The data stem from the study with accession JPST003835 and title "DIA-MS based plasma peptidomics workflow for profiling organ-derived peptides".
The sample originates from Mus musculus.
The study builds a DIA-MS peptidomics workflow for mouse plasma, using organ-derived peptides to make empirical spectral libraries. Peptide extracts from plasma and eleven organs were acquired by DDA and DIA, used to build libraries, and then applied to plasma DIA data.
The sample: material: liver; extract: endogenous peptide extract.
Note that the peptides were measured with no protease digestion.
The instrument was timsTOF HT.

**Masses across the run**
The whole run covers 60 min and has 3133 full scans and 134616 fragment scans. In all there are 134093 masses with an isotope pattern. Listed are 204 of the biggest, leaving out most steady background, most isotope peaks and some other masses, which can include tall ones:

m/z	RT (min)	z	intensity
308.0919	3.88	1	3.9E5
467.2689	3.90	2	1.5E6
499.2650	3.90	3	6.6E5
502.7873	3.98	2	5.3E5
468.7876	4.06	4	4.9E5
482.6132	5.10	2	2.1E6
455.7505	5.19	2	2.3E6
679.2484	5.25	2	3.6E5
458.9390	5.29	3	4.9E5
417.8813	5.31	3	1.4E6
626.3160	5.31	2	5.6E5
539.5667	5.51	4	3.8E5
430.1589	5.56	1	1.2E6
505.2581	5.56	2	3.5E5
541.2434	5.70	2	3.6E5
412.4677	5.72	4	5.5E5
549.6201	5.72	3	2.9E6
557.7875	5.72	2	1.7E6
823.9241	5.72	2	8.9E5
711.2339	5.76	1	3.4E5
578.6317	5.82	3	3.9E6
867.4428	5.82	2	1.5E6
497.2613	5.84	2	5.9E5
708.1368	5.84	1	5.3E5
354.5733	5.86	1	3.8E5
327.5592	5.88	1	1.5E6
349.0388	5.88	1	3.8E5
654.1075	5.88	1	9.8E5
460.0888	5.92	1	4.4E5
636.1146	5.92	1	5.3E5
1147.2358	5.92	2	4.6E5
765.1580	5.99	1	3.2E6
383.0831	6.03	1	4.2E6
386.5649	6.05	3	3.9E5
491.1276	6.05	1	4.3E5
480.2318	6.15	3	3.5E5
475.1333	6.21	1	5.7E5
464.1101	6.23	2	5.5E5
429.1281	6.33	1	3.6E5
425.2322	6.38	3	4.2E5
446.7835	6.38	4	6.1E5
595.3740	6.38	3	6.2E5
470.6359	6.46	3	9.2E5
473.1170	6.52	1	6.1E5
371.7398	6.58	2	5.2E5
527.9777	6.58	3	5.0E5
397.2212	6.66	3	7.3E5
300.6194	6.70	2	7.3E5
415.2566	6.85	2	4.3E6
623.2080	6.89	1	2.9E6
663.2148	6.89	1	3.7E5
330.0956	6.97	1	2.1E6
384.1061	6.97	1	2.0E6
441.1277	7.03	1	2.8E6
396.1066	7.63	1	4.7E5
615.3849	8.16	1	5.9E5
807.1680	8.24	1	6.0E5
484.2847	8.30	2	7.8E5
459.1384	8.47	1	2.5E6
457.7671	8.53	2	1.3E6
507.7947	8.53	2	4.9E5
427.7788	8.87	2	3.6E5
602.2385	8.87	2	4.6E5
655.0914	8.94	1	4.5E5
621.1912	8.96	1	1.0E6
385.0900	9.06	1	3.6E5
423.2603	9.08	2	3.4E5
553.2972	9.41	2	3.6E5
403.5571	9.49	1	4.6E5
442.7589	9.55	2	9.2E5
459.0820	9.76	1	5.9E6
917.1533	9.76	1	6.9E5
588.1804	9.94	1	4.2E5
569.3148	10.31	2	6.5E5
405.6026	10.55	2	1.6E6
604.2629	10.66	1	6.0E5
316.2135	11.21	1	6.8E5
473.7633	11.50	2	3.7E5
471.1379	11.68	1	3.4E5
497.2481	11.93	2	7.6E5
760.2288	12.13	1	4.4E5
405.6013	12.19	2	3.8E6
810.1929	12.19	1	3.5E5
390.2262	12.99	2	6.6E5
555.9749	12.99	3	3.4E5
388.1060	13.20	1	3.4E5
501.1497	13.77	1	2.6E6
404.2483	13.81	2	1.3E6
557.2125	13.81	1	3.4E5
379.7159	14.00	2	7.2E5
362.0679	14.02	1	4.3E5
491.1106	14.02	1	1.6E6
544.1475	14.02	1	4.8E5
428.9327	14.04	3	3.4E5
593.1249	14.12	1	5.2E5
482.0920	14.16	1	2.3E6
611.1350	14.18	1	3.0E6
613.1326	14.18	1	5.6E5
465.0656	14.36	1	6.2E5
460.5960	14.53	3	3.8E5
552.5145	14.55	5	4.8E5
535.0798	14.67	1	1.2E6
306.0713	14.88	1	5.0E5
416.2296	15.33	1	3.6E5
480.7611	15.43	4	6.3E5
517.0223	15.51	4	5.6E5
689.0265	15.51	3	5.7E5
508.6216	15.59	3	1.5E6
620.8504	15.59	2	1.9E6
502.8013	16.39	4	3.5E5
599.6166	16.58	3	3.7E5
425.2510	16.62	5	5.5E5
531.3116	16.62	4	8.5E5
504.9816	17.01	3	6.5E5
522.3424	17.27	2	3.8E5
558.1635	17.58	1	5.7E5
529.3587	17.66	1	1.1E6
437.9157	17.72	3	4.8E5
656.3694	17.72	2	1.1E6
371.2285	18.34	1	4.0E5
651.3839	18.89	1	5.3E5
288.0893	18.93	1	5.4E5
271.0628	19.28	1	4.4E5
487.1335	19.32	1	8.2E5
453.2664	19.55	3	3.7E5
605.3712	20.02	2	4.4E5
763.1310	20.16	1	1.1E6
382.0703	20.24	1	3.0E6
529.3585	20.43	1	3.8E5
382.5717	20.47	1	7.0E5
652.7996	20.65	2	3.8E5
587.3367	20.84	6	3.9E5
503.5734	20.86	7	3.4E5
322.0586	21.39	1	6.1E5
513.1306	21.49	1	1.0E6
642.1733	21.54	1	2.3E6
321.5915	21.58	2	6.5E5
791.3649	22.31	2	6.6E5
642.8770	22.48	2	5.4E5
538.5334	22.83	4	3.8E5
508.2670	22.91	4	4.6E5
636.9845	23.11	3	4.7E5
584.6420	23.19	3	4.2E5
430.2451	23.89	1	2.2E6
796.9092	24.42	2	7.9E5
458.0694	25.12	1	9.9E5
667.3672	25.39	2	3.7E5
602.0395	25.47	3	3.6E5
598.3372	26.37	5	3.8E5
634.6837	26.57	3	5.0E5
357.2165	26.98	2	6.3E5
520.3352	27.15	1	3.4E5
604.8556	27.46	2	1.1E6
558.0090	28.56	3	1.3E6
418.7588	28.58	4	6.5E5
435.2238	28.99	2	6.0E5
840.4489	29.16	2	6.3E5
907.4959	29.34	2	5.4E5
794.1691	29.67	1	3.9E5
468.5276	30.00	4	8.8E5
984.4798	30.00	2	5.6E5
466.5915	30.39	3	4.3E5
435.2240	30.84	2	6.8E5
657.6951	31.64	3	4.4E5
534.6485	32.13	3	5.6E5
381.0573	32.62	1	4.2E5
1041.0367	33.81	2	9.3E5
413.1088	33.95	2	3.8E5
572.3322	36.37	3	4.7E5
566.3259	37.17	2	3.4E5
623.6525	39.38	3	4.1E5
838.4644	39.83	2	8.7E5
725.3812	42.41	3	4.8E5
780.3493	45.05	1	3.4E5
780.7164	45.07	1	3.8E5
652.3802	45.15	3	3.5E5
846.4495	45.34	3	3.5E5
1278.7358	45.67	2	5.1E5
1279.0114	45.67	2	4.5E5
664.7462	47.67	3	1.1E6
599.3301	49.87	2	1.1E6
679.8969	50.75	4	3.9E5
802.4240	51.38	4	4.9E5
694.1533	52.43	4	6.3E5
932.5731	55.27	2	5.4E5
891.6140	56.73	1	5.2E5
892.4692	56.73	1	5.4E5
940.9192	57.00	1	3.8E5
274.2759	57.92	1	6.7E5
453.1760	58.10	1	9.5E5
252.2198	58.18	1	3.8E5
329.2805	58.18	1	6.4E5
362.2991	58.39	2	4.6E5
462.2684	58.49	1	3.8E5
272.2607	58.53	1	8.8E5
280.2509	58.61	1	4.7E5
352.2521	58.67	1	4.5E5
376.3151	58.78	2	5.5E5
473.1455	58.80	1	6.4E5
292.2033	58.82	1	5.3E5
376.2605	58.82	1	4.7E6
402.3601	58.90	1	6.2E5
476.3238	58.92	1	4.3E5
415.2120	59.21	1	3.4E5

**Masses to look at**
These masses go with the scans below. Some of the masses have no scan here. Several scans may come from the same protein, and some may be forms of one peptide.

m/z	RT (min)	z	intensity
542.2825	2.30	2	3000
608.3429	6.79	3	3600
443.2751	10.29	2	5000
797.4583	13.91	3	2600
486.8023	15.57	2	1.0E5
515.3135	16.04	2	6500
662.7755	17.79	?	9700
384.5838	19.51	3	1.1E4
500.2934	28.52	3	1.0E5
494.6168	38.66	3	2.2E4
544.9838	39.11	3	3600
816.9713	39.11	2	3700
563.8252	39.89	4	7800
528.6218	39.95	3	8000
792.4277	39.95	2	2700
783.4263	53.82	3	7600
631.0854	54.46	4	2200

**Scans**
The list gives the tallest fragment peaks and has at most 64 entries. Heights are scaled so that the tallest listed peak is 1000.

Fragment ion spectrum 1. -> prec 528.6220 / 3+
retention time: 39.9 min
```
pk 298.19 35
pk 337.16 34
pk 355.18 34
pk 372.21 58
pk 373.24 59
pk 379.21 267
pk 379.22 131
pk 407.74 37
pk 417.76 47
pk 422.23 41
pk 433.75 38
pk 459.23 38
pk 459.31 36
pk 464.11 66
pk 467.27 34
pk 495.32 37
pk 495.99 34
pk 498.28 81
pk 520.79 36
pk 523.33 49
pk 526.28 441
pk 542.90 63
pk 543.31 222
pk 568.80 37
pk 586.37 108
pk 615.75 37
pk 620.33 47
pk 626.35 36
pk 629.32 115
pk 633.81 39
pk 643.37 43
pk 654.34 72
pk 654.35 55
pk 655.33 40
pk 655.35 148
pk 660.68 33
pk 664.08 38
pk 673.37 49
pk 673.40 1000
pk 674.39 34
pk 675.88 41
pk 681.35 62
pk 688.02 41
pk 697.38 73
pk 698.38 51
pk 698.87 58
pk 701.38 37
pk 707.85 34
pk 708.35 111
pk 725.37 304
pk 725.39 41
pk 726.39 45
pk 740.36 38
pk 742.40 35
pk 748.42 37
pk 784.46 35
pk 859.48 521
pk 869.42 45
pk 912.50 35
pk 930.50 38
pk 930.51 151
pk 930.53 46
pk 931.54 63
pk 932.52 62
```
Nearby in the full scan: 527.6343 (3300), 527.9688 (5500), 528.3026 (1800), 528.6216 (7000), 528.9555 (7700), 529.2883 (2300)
Match: HGLAFQAWSQRLLG [confident]
Protein: Hydroxyproline dehydrogenase (Prodh2, Q8VCZ9)
Ions assigned: y6 673.40, y7 859.48, b5 526.28, b7 725.37, b4 379.21, y8 930.51, b7-NH3 708.35, y5 586.37, a5 498.28, a7 697.38, b6 654.34, b12++ isotope 698.87, b12++ 698.38, y9-H2O++ 520.79, y8-H2O 912.50

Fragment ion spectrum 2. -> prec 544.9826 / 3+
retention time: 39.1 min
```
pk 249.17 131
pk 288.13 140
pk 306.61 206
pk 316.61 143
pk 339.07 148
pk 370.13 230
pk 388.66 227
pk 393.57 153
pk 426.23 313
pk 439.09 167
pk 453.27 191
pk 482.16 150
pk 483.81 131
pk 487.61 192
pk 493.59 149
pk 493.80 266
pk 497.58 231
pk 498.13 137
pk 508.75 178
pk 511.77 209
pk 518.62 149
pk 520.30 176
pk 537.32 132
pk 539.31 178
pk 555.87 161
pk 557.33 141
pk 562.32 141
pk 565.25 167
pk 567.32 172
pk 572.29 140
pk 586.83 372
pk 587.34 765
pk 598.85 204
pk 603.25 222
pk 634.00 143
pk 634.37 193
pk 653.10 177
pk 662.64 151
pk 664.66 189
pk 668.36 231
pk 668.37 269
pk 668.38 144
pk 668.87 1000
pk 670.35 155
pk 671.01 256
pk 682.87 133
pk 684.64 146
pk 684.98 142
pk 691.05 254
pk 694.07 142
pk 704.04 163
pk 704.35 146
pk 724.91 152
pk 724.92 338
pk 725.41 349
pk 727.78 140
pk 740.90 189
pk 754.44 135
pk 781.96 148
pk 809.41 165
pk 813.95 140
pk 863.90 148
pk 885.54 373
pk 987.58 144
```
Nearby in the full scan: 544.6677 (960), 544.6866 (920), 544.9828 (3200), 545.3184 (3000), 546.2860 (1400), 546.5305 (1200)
Match: ALLYWTSLKPEKAL [confident]
Protein: Retinol dehydrogenase 16 (Rdh16, O54909)
Ions assigned: b10++ 587.34, y8 885.54, y10++ 586.83, y12++ 724.92, y11++ 668.37, y9++ 493.80, p-NH3+++ 539.31, y5 557.33

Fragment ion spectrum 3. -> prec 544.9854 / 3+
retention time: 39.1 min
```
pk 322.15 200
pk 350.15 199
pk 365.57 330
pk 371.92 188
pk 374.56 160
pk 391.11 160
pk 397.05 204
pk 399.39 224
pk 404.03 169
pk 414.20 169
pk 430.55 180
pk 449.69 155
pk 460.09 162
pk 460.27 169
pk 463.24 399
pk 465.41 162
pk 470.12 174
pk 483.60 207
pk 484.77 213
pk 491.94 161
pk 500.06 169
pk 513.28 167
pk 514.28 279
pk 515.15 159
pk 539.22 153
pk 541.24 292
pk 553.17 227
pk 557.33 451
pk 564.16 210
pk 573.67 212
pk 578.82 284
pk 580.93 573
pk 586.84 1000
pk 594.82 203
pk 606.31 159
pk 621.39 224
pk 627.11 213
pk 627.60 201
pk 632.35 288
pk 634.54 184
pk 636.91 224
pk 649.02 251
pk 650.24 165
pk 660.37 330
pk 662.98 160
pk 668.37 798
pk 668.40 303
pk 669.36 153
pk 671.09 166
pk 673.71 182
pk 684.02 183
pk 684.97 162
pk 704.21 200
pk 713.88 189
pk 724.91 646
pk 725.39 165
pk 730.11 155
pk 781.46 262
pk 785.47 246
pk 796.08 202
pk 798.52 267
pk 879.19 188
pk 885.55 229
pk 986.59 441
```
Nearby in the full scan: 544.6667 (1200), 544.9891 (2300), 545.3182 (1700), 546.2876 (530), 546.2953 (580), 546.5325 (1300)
Same precursor as scan 2 and at about the same time. The peaks in common include that scan's y5, y8, y10++, y11++ and y12++.
Match: ALLYWTSLKPEKAL [confident]
Protein: Retinol dehydrogenase 16 (Rdh16, O54909)
Ions assigned: y10++ 586.84, y11++ 668.37, y12++ 724.91, y5 557.33, y9 986.59, internal-LYW 463.24, y6-NH3 668.40, b10-NH3++ 578.82, y7 798.52, y13++ 781.46, y8 885.55

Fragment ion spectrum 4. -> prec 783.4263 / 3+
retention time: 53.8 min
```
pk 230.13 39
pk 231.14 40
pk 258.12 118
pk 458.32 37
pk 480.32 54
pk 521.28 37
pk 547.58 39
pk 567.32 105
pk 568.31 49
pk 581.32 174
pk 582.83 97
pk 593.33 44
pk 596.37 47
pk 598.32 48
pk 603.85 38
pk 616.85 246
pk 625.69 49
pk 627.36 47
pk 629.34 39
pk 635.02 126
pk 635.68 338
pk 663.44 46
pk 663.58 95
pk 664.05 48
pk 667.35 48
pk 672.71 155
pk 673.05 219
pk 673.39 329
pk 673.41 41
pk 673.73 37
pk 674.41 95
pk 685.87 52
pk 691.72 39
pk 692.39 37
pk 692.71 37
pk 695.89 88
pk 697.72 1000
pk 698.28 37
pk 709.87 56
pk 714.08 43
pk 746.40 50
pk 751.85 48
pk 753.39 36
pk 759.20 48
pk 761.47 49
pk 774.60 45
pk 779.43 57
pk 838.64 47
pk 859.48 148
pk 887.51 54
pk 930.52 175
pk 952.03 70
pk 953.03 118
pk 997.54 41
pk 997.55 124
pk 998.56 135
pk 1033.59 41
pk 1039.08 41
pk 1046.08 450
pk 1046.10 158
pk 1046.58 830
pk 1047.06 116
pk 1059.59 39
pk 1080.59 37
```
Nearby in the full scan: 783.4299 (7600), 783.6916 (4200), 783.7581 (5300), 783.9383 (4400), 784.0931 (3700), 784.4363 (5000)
Compared with scan 1, the neutral mass is about 764.41 Da heavier. The peaks in common include that scan's y6, y7 and y8. Shifted by that mass, divided by the ion's charge: that scan's b12++ to 1080.59 (b19++ here).
Match: AWPPLVTHGLAFQAWSQRLLG [probable]
Protein: Hydroxyproline dehydrogenase (Prodh2, Q8VCZ9)
Ions assigned: y19+++ 697.72, y19++ isotope 1046.58, y19++ 1046.08, y8 930.52, y7 859.48, y18++ 997.55, b2 258.12, b13++ 709.87, y6 673.41, a2 230.13, y9-NH3++ 521.28, b19++ 1080.59, y4 458.32

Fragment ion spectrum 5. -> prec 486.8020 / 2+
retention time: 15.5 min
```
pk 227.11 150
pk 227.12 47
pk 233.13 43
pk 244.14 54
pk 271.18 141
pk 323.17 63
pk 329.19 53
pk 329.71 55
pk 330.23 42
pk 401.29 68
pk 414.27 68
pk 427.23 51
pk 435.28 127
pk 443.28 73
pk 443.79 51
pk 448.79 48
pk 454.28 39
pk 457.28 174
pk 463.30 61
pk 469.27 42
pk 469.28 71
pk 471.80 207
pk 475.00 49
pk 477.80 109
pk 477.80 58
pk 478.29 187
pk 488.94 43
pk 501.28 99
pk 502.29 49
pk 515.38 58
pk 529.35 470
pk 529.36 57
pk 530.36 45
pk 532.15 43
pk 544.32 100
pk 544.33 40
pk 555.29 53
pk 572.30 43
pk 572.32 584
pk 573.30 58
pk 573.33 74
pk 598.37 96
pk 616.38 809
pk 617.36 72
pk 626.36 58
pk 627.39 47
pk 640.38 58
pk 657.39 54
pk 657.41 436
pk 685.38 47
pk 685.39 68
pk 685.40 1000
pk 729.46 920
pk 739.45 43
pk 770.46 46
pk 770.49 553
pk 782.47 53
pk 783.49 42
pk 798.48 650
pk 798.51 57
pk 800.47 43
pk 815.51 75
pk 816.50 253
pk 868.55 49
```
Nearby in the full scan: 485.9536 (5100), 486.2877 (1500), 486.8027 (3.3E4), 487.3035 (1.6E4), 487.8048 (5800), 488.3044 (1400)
Match: SRLSGALLR [confident]
Protein: Hydroxyproline dehydrogenase (Prodh2, Q8VCZ9)
Ions assigned: b7 685.40, y7 729.46, y6 616.38, b8 798.48, b6 572.32, a8 770.49, y5 529.35, a7 657.41, b2-NH3 227.11, y2-NH3 271.18, p-H2O++ 477.80, b5 501.28, y6-H2O 598.37, y8++ 443.28, y3 401.29, b2 244.14, b6-NH3 555.29, b4-NH3 427.23, y8-NH3 868.55

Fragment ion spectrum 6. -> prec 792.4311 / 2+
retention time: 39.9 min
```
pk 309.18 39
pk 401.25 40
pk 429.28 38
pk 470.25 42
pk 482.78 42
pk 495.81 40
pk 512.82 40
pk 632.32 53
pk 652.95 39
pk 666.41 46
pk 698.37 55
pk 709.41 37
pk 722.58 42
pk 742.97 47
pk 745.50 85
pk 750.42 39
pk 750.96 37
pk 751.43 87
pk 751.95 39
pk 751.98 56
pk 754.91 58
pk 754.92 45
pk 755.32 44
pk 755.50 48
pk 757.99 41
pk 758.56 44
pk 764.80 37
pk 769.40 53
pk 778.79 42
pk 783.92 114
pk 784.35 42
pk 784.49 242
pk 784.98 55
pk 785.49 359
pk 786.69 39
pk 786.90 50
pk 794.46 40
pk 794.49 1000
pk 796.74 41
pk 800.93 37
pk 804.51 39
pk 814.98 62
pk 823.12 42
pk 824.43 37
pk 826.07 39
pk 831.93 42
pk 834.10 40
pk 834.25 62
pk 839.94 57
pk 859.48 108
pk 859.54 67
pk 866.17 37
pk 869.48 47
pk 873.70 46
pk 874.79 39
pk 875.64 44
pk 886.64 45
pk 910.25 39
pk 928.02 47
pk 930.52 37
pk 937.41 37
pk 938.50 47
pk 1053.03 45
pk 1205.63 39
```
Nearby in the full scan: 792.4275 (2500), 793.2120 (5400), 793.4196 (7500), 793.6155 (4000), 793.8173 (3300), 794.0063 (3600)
The same neutral mass as scan 1, in a different charge state and at about the same time. The peaks in common include that scan's b12++, y7 and y8.
Match: HGLAFQAWSQRLLG [probable]
Protein: Hydroxyproline dehydrogenase (Prodh2, Q8VCZ9)
Ions assigned: p-NH3++ 783.92, y7 859.48, b13++ 754.91, b12++ 698.37, y10 1205.63, y8 930.52

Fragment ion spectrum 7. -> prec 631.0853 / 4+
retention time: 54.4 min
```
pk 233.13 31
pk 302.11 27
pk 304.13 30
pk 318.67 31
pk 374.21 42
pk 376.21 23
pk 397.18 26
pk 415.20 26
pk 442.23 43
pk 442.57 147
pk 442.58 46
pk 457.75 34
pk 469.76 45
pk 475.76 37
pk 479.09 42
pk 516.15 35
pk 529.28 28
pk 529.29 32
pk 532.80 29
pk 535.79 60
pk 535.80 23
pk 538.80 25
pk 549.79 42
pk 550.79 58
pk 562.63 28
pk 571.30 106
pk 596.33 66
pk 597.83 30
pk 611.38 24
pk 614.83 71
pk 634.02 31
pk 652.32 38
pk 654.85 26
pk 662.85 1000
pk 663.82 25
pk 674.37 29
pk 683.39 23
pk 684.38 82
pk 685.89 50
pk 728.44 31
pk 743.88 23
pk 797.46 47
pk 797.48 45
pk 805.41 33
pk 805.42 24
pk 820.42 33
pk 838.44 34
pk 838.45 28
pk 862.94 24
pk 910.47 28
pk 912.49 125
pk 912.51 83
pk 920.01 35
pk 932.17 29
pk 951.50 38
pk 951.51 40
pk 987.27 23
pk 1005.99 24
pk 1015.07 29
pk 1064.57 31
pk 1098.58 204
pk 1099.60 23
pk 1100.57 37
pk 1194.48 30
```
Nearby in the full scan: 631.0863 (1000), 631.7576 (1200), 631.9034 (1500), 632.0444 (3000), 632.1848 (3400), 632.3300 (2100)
Match: DWRLILDWVPYINGKFKKDD [confident]
Protein: Cytochrome b-c1 complex subunit 10 (Uqcr11, Q9CPX8)
Ions assigned: y11++ 662.85, b8 1098.58, b7 912.49, b4 571.30, b5 684.38, b6 797.46, y11+++ 442.23, b8++ 549.79, y5 652.32, y8 951.50, y7-NH3 820.42, y9 1064.57, y9++ 532.80, y15-H2O++ 910.47, b2 302.11, internal-LDW 415.20, y14++ 862.94, y13++ 805.42

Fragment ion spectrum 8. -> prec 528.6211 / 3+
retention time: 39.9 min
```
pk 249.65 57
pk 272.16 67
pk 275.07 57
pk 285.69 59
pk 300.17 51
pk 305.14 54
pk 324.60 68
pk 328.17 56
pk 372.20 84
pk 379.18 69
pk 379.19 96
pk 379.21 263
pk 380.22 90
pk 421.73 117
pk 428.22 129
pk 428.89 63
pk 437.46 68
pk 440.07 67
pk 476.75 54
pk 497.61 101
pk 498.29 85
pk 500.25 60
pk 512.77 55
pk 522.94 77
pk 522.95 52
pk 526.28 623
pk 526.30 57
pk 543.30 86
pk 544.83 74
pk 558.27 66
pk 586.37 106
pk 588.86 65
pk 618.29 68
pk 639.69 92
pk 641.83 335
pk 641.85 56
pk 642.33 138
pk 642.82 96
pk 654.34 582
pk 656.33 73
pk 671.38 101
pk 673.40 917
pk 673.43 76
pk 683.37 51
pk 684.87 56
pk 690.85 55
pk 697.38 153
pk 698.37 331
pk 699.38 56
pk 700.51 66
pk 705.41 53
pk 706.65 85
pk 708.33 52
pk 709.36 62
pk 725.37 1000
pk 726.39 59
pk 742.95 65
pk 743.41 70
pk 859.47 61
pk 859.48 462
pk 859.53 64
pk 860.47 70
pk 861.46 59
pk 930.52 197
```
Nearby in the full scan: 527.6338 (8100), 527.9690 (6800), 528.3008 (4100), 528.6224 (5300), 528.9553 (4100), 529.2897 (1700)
Same precursor as scan 1 and at about the same time. Recurring here: that scan's b5, b6, b7, b12++, y5, y6, y7 and y8.
Match: HGLAFQAWSQRLLG [confident]
Protein: Hydroxyproline dehydrogenase (Prodh2, Q8VCZ9)
Ions assigned: b7 725.37, y6 673.40, b5 526.28, b6 654.34, y7 859.48, b11++ 641.83, b12++ 698.37, b4 379.21, y8 930.52, a7 697.38, y7-NH3++ 421.73, y5 586.37, internal-SQR 372.20, p-NH3+++ 522.94

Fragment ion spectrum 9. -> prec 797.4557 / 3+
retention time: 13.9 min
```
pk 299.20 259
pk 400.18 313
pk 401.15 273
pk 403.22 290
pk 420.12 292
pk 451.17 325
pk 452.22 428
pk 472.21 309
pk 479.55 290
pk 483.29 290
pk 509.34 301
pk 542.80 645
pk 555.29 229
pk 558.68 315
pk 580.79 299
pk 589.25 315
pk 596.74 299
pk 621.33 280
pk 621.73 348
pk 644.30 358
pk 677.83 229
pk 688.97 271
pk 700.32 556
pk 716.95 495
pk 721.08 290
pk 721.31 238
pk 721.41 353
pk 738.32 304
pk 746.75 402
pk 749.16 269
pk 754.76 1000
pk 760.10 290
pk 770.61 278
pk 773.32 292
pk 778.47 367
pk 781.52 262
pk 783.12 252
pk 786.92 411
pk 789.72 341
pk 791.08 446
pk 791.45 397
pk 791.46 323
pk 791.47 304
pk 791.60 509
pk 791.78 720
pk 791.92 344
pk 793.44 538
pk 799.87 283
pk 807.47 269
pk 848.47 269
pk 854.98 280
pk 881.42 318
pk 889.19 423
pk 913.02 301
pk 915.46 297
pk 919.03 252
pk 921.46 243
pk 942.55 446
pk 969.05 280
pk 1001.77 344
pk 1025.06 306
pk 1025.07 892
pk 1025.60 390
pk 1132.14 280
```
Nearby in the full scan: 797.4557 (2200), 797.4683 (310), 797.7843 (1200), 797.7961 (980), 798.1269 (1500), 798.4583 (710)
Match: KTLPQKIQELKASQDKHREL [possible]
Protein: Acylcarnitine hydrolase (Ces2c, Q91WG0), if the peptide is right
Ions assigned: y19+++ 754.76, p-NH3+++ 791.78, p-H2O+++ 791.45, b15++ 854.98, b16++ 919.03

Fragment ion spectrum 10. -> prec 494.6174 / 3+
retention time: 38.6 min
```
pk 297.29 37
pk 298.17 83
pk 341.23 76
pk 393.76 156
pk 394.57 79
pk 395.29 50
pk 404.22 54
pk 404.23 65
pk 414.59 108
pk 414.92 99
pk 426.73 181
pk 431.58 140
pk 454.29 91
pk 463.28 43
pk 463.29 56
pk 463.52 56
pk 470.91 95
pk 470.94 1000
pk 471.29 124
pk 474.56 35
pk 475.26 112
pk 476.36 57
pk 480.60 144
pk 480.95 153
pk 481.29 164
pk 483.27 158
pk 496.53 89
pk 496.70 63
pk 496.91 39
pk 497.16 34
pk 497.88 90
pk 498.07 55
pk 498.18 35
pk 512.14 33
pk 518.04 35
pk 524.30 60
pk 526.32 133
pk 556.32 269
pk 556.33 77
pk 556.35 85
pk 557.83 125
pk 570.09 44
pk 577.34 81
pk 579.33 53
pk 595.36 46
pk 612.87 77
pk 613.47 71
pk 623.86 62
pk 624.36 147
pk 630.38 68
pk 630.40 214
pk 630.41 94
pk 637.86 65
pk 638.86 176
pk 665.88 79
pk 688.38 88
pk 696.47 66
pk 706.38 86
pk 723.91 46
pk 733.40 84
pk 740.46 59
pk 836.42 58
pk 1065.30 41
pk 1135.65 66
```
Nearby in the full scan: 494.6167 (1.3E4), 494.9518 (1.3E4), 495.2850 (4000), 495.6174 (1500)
Match: [Gln->pyro-Glu]-QELWRRLLGRTA [probable]
Protein: Hydroxyproline dehydrogenase (Prodh2, Q8VCZ9)
Ions assigned: y9-NH3++ 556.32, y6 630.40, b6++ 426.73, b7++ 483.27, y10+++ 414.59, b11-NH3++ 688.38, y10-NH3++ 612.87, b9 1135.65, b10-NH3++ 637.86, y4 404.22, y8-NH3++ 463.28

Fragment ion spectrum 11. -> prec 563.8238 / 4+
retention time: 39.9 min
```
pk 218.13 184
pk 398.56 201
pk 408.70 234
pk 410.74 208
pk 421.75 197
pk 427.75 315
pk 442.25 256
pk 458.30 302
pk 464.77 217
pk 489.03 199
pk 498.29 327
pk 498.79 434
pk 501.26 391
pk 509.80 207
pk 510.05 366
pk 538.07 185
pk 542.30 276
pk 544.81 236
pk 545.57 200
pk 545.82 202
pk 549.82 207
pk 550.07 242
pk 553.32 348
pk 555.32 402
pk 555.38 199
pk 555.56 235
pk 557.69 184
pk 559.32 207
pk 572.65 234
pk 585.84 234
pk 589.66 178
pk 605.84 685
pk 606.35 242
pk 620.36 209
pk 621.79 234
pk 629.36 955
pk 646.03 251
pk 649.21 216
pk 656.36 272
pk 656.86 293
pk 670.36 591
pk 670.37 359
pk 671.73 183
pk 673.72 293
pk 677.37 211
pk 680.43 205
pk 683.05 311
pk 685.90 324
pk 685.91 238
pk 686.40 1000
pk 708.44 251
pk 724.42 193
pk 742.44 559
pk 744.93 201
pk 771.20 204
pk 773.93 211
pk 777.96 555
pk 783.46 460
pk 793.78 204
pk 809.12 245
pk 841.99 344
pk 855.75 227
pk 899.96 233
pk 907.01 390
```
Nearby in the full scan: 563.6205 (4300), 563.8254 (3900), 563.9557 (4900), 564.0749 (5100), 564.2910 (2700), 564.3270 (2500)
Match: GARREQALLSQELWRRLLG [probable]
Protein: Hydroxyproline dehydrogenase (Prodh2, Q8VCZ9)
Ions assigned: y10++ 629.36, b11++ 605.84, b12++ 670.36, y12++ 742.44, y13++ 777.96, y6-NH3 783.46, y14++ 841.99, b9++ 498.29, y11++ 685.90, internal-RRE 442.25, y9++ 585.84, y11-NH3++ 677.37, y10-H2O++ 620.36, p-H2O++++ 559.32

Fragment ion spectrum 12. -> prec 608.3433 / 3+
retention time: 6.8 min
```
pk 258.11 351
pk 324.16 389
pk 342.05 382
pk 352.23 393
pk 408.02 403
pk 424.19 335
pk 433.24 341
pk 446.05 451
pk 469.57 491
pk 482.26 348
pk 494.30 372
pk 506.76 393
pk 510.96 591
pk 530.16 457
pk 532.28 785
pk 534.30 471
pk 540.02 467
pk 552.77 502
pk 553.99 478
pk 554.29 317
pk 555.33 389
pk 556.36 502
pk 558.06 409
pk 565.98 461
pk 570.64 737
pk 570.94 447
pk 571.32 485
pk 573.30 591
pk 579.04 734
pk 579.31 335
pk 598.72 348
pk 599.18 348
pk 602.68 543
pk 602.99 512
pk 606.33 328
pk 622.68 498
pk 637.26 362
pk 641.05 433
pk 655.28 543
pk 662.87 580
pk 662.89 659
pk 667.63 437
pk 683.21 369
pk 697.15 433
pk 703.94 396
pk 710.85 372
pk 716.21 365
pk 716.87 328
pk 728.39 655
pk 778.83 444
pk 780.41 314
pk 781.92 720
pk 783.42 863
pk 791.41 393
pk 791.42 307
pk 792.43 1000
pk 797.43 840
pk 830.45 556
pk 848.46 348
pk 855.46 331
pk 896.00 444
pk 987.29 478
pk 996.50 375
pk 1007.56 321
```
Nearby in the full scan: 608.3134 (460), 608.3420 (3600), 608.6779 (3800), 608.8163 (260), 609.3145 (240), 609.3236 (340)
Match: KIQELKASQDKHREL [confident]
Protein: Acylcarnitine hydrolase (Ces2c, Q91WG0)
Ions assigned: y6 797.43, y11++ 662.87, p-NH3+++ 602.68, b10++ 571.32, b3-H2O 352.23, y8++ 506.76, b4-NH3 482.26, y10++ 606.33, y4 554.29, y6-NH3 780.41, y13++ 791.42

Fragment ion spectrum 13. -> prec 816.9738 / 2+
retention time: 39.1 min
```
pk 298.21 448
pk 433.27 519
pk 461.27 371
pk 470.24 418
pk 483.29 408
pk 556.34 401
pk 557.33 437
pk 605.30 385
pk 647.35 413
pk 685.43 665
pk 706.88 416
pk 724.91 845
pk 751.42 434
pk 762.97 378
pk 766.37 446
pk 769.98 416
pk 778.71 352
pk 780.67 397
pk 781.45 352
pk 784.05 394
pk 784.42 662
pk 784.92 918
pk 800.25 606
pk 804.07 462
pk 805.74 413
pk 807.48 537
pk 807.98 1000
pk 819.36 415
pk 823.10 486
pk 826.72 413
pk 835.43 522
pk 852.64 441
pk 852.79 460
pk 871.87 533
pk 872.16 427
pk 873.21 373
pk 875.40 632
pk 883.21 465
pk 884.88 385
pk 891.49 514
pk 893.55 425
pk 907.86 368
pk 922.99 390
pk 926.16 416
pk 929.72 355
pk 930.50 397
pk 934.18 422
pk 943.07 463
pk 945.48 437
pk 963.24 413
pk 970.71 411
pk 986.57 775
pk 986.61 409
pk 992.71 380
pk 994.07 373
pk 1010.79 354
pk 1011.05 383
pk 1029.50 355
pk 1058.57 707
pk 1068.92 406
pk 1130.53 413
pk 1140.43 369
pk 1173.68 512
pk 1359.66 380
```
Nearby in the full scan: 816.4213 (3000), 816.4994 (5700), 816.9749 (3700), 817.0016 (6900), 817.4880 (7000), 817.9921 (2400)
Same neutral mass as scan 3, in a different charge state and at about the same time. Shared peaks include scan 3's y5, y9, y12++ and y13++.
Match: ALLYWTSLKPEKAL [confident]
Protein: Retinol dehydrogenase 16 (Rdh16, O54909)
Ions assigned: p-H2O++ 807.98, y12++ 724.91, y9 986.57, y6 685.43, b7 835.43, b10 1173.68, b3 298.21, y5 557.33, b13++ 751.42, b5 647.35, internal-KPEK 483.29, b8-H2O 930.50, b4 461.27, y13++ 781.45

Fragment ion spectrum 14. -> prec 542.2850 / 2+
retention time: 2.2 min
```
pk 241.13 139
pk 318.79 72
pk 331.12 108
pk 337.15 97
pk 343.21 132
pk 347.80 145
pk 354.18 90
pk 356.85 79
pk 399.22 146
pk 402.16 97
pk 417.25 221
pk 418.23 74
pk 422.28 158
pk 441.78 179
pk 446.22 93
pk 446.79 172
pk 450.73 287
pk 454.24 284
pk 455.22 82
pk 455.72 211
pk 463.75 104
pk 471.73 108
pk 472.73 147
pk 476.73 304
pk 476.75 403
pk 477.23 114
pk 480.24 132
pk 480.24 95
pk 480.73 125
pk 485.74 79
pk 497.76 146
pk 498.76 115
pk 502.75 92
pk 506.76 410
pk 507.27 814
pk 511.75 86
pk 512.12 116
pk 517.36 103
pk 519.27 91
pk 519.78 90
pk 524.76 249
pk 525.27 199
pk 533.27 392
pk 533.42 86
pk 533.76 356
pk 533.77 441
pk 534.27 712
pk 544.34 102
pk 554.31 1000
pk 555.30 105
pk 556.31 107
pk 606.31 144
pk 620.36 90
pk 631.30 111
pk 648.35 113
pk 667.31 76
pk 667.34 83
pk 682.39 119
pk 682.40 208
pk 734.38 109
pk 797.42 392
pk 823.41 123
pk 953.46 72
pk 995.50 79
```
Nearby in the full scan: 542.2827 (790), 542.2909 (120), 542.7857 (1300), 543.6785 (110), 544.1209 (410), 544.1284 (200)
Relative to scan 12, this peptide measures about 739.45 Da lighter. Recurring here: that scan's y4, y6 and y8++.
Match: ASQDKHREL [confident]
Protein: Acylcarnitine hydrolase (Ces2c, Q91WG0)
Ions assigned: y4 554.31, p-NH3++ 533.77, y8++ 506.76, p-H2O++ 533.27, y6 797.42, b8++ 476.73, y7-H2O++ 454.24, y3 417.25, y5 682.40, y6++ 399.22, y8-H2O++ 497.76, b7 823.41, b4 402.16, y8-NH3 995.50, b6 667.31

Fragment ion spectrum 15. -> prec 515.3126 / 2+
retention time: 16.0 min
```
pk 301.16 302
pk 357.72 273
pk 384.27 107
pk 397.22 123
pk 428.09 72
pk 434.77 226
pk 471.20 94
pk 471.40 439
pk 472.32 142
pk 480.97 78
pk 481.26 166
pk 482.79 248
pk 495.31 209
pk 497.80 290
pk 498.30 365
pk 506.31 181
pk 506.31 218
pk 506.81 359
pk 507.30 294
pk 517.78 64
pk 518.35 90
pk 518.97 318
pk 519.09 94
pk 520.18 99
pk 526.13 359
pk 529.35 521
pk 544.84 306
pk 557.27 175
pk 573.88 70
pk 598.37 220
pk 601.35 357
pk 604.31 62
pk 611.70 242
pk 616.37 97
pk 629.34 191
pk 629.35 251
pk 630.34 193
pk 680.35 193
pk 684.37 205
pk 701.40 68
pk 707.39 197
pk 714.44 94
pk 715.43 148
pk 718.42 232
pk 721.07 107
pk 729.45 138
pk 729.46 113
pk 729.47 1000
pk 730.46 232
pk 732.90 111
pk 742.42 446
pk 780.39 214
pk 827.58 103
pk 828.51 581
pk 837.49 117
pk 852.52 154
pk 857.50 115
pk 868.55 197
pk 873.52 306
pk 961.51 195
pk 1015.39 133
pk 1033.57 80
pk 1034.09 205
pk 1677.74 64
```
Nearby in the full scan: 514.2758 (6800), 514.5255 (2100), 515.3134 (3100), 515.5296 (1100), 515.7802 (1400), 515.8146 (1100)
Against scan 5, the neutral mass is about 57.02 Da heavier. The peaks in common include scan 5's y5, y6 and y7. Moved by the same mass: scan 5's b2 to 301.16 (b3 here), b6 to 629.34 (b7 here), b7 to 742.42 (b8 here).
Match: GSRLSGALLR [confident]
Protein: Hydroxyproline dehydrogenase (Prodh2, Q8VCZ9)
Ions assigned: y5 529.35, b8 742.42, p-NH3++ 506.81, b3 301.16, y8-NH3++ 434.77, y6-H2O 598.37, y8-NH3 868.55, b7 629.34, p-H2O++ 506.31, y4 472.32, b4-NH3 397.22, b9-H2O 837.49, y7 729.46, y3-NH3 384.27, y6 616.37

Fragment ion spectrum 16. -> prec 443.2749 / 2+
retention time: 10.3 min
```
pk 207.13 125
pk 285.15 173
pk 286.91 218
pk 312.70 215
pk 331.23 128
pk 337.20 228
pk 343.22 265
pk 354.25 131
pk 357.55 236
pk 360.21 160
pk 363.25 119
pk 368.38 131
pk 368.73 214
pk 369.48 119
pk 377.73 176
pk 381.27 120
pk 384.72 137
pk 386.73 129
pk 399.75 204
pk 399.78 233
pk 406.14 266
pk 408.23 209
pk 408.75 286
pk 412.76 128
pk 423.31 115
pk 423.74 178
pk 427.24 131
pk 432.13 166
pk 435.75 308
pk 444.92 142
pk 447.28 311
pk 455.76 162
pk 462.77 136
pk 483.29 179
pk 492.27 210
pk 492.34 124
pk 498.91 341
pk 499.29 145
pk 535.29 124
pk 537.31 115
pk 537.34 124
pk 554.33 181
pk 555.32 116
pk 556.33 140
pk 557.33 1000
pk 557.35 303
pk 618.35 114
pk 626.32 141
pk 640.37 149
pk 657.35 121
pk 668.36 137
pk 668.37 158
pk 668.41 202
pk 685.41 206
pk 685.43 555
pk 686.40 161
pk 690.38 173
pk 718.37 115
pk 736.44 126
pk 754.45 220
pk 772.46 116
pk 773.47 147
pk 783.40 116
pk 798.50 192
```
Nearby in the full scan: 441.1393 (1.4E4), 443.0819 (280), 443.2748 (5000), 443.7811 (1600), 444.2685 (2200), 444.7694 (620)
Compared with scan 13, the neutral mass is about 747.40 Da lighter. The peaks in common include scan 13's y5 and y6. Shifted by that mass, divided by the ion's charge: scan 13's b13++ to 377.73 (b7++ here).
Match: SLKPEKAL [confident]
Protein: Retinol dehydrogenase 16 (Rdh16, O54909)
Ions assigned: y5 557.33, y6 685.43, y6++ 343.22, b7 754.45, b7-H2O++ 368.73, y6-NH3 668.41, y7 798.50, internal-KPEK 483.29, b7++ 377.73, y3 331.23, b7-H2O 736.44, b5 555.32, b5-H2O 537.31

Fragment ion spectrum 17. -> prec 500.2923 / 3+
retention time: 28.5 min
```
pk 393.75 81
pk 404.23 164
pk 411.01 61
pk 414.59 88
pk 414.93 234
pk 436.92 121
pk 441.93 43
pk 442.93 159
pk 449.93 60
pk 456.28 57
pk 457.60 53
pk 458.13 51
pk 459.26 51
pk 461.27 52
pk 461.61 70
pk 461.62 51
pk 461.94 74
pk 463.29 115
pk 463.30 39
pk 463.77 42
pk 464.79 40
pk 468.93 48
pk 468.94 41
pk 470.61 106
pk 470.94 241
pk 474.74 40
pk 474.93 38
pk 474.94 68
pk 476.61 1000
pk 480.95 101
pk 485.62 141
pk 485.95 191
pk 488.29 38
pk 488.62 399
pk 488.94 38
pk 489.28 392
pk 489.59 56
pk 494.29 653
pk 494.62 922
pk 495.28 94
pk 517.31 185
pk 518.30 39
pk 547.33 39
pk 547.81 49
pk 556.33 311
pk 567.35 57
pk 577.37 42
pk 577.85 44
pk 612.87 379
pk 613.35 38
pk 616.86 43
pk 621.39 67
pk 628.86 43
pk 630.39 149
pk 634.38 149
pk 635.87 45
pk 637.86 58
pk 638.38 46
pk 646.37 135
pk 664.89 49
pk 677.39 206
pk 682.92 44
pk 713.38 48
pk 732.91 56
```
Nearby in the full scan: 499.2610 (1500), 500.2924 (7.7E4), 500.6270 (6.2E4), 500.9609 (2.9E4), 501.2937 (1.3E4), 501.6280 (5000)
Against scan 10, the neutral mass is about 17.02 Da heavier. Recurring here: that scan's y4, y6 and y10+++.
Match: QELWRRLLGRTA [probable]
Protein: Hydroxyproline dehydrogenase (Prodh2, Q8VCZ9)
Ions assigned: p-NH3+++ 494.62, p-H2O+++ 494.29, y10-NH3++ 612.87, y9-NH3++ 556.33, y11-NH3++ 677.39, y5 517.31, y4 404.23, y6 630.39, b10-NH3++ 646.37, y8-NH3++ 463.29, y10+++ 414.59, y7++ 393.75, y10++ 621.39, b5 713.38

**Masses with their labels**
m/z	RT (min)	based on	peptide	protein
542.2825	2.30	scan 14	ASQDKHREL	Ces2c
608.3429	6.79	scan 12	KIQELKASQDKHREL	Ces2c
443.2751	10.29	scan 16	SLKPEKAL	Rdh16
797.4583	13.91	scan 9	KTLPQKIQELKASQDKHREL (uncertain)	Ces2c, if the peptide is right
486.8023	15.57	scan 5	SRLSGALLR	Prodh2
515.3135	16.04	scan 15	GSRLSGALLR	Prodh2
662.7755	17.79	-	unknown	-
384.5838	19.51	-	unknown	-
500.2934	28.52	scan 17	QELWRRLLGRTA	Prodh2
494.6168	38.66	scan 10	[Gln->pyro-Glu]-QELWRRLLGRTA	Prodh2
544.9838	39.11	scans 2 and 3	ALLYWTSLKPEKAL	Rdh16
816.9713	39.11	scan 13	ALLYWTSLKPEKAL	Rdh16
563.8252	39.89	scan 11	GARREQALLSQELWRRLLG	Prodh2
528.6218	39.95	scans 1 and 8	HGLAFQAWSQRLLG	Prodh2
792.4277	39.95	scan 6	HGLAFQAWSQRLLG	Prodh2
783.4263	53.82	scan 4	AWPPLVTHGLAFQAWSQRLLG	Prodh2
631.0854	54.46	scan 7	DWRLILDWVPYINGKFKKDD	Uqcr11

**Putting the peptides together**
- Scans 1, 4, 5, 6, 8, 10, 11, 15 and 17: 6 peptides of Hydroxyproline dehydrogenase (Prodh2, Q8VCZ9). These scans cover residues 48-77 and 435-456 of its 456 residues.
- Scans 2, 3, 13 and 16: 2 peptides of Retinol dehydrogenase 16 (Rdh16, O54909). These scans cover residues 304-317 of its 317 residues.
- Scans 12 and 14: 2 peptides of Acylcarnitine hydrolase (Ces2c, Q91WG0). These scans cover residues 547-561 of its 561 residues. Scan 9 may belong here too.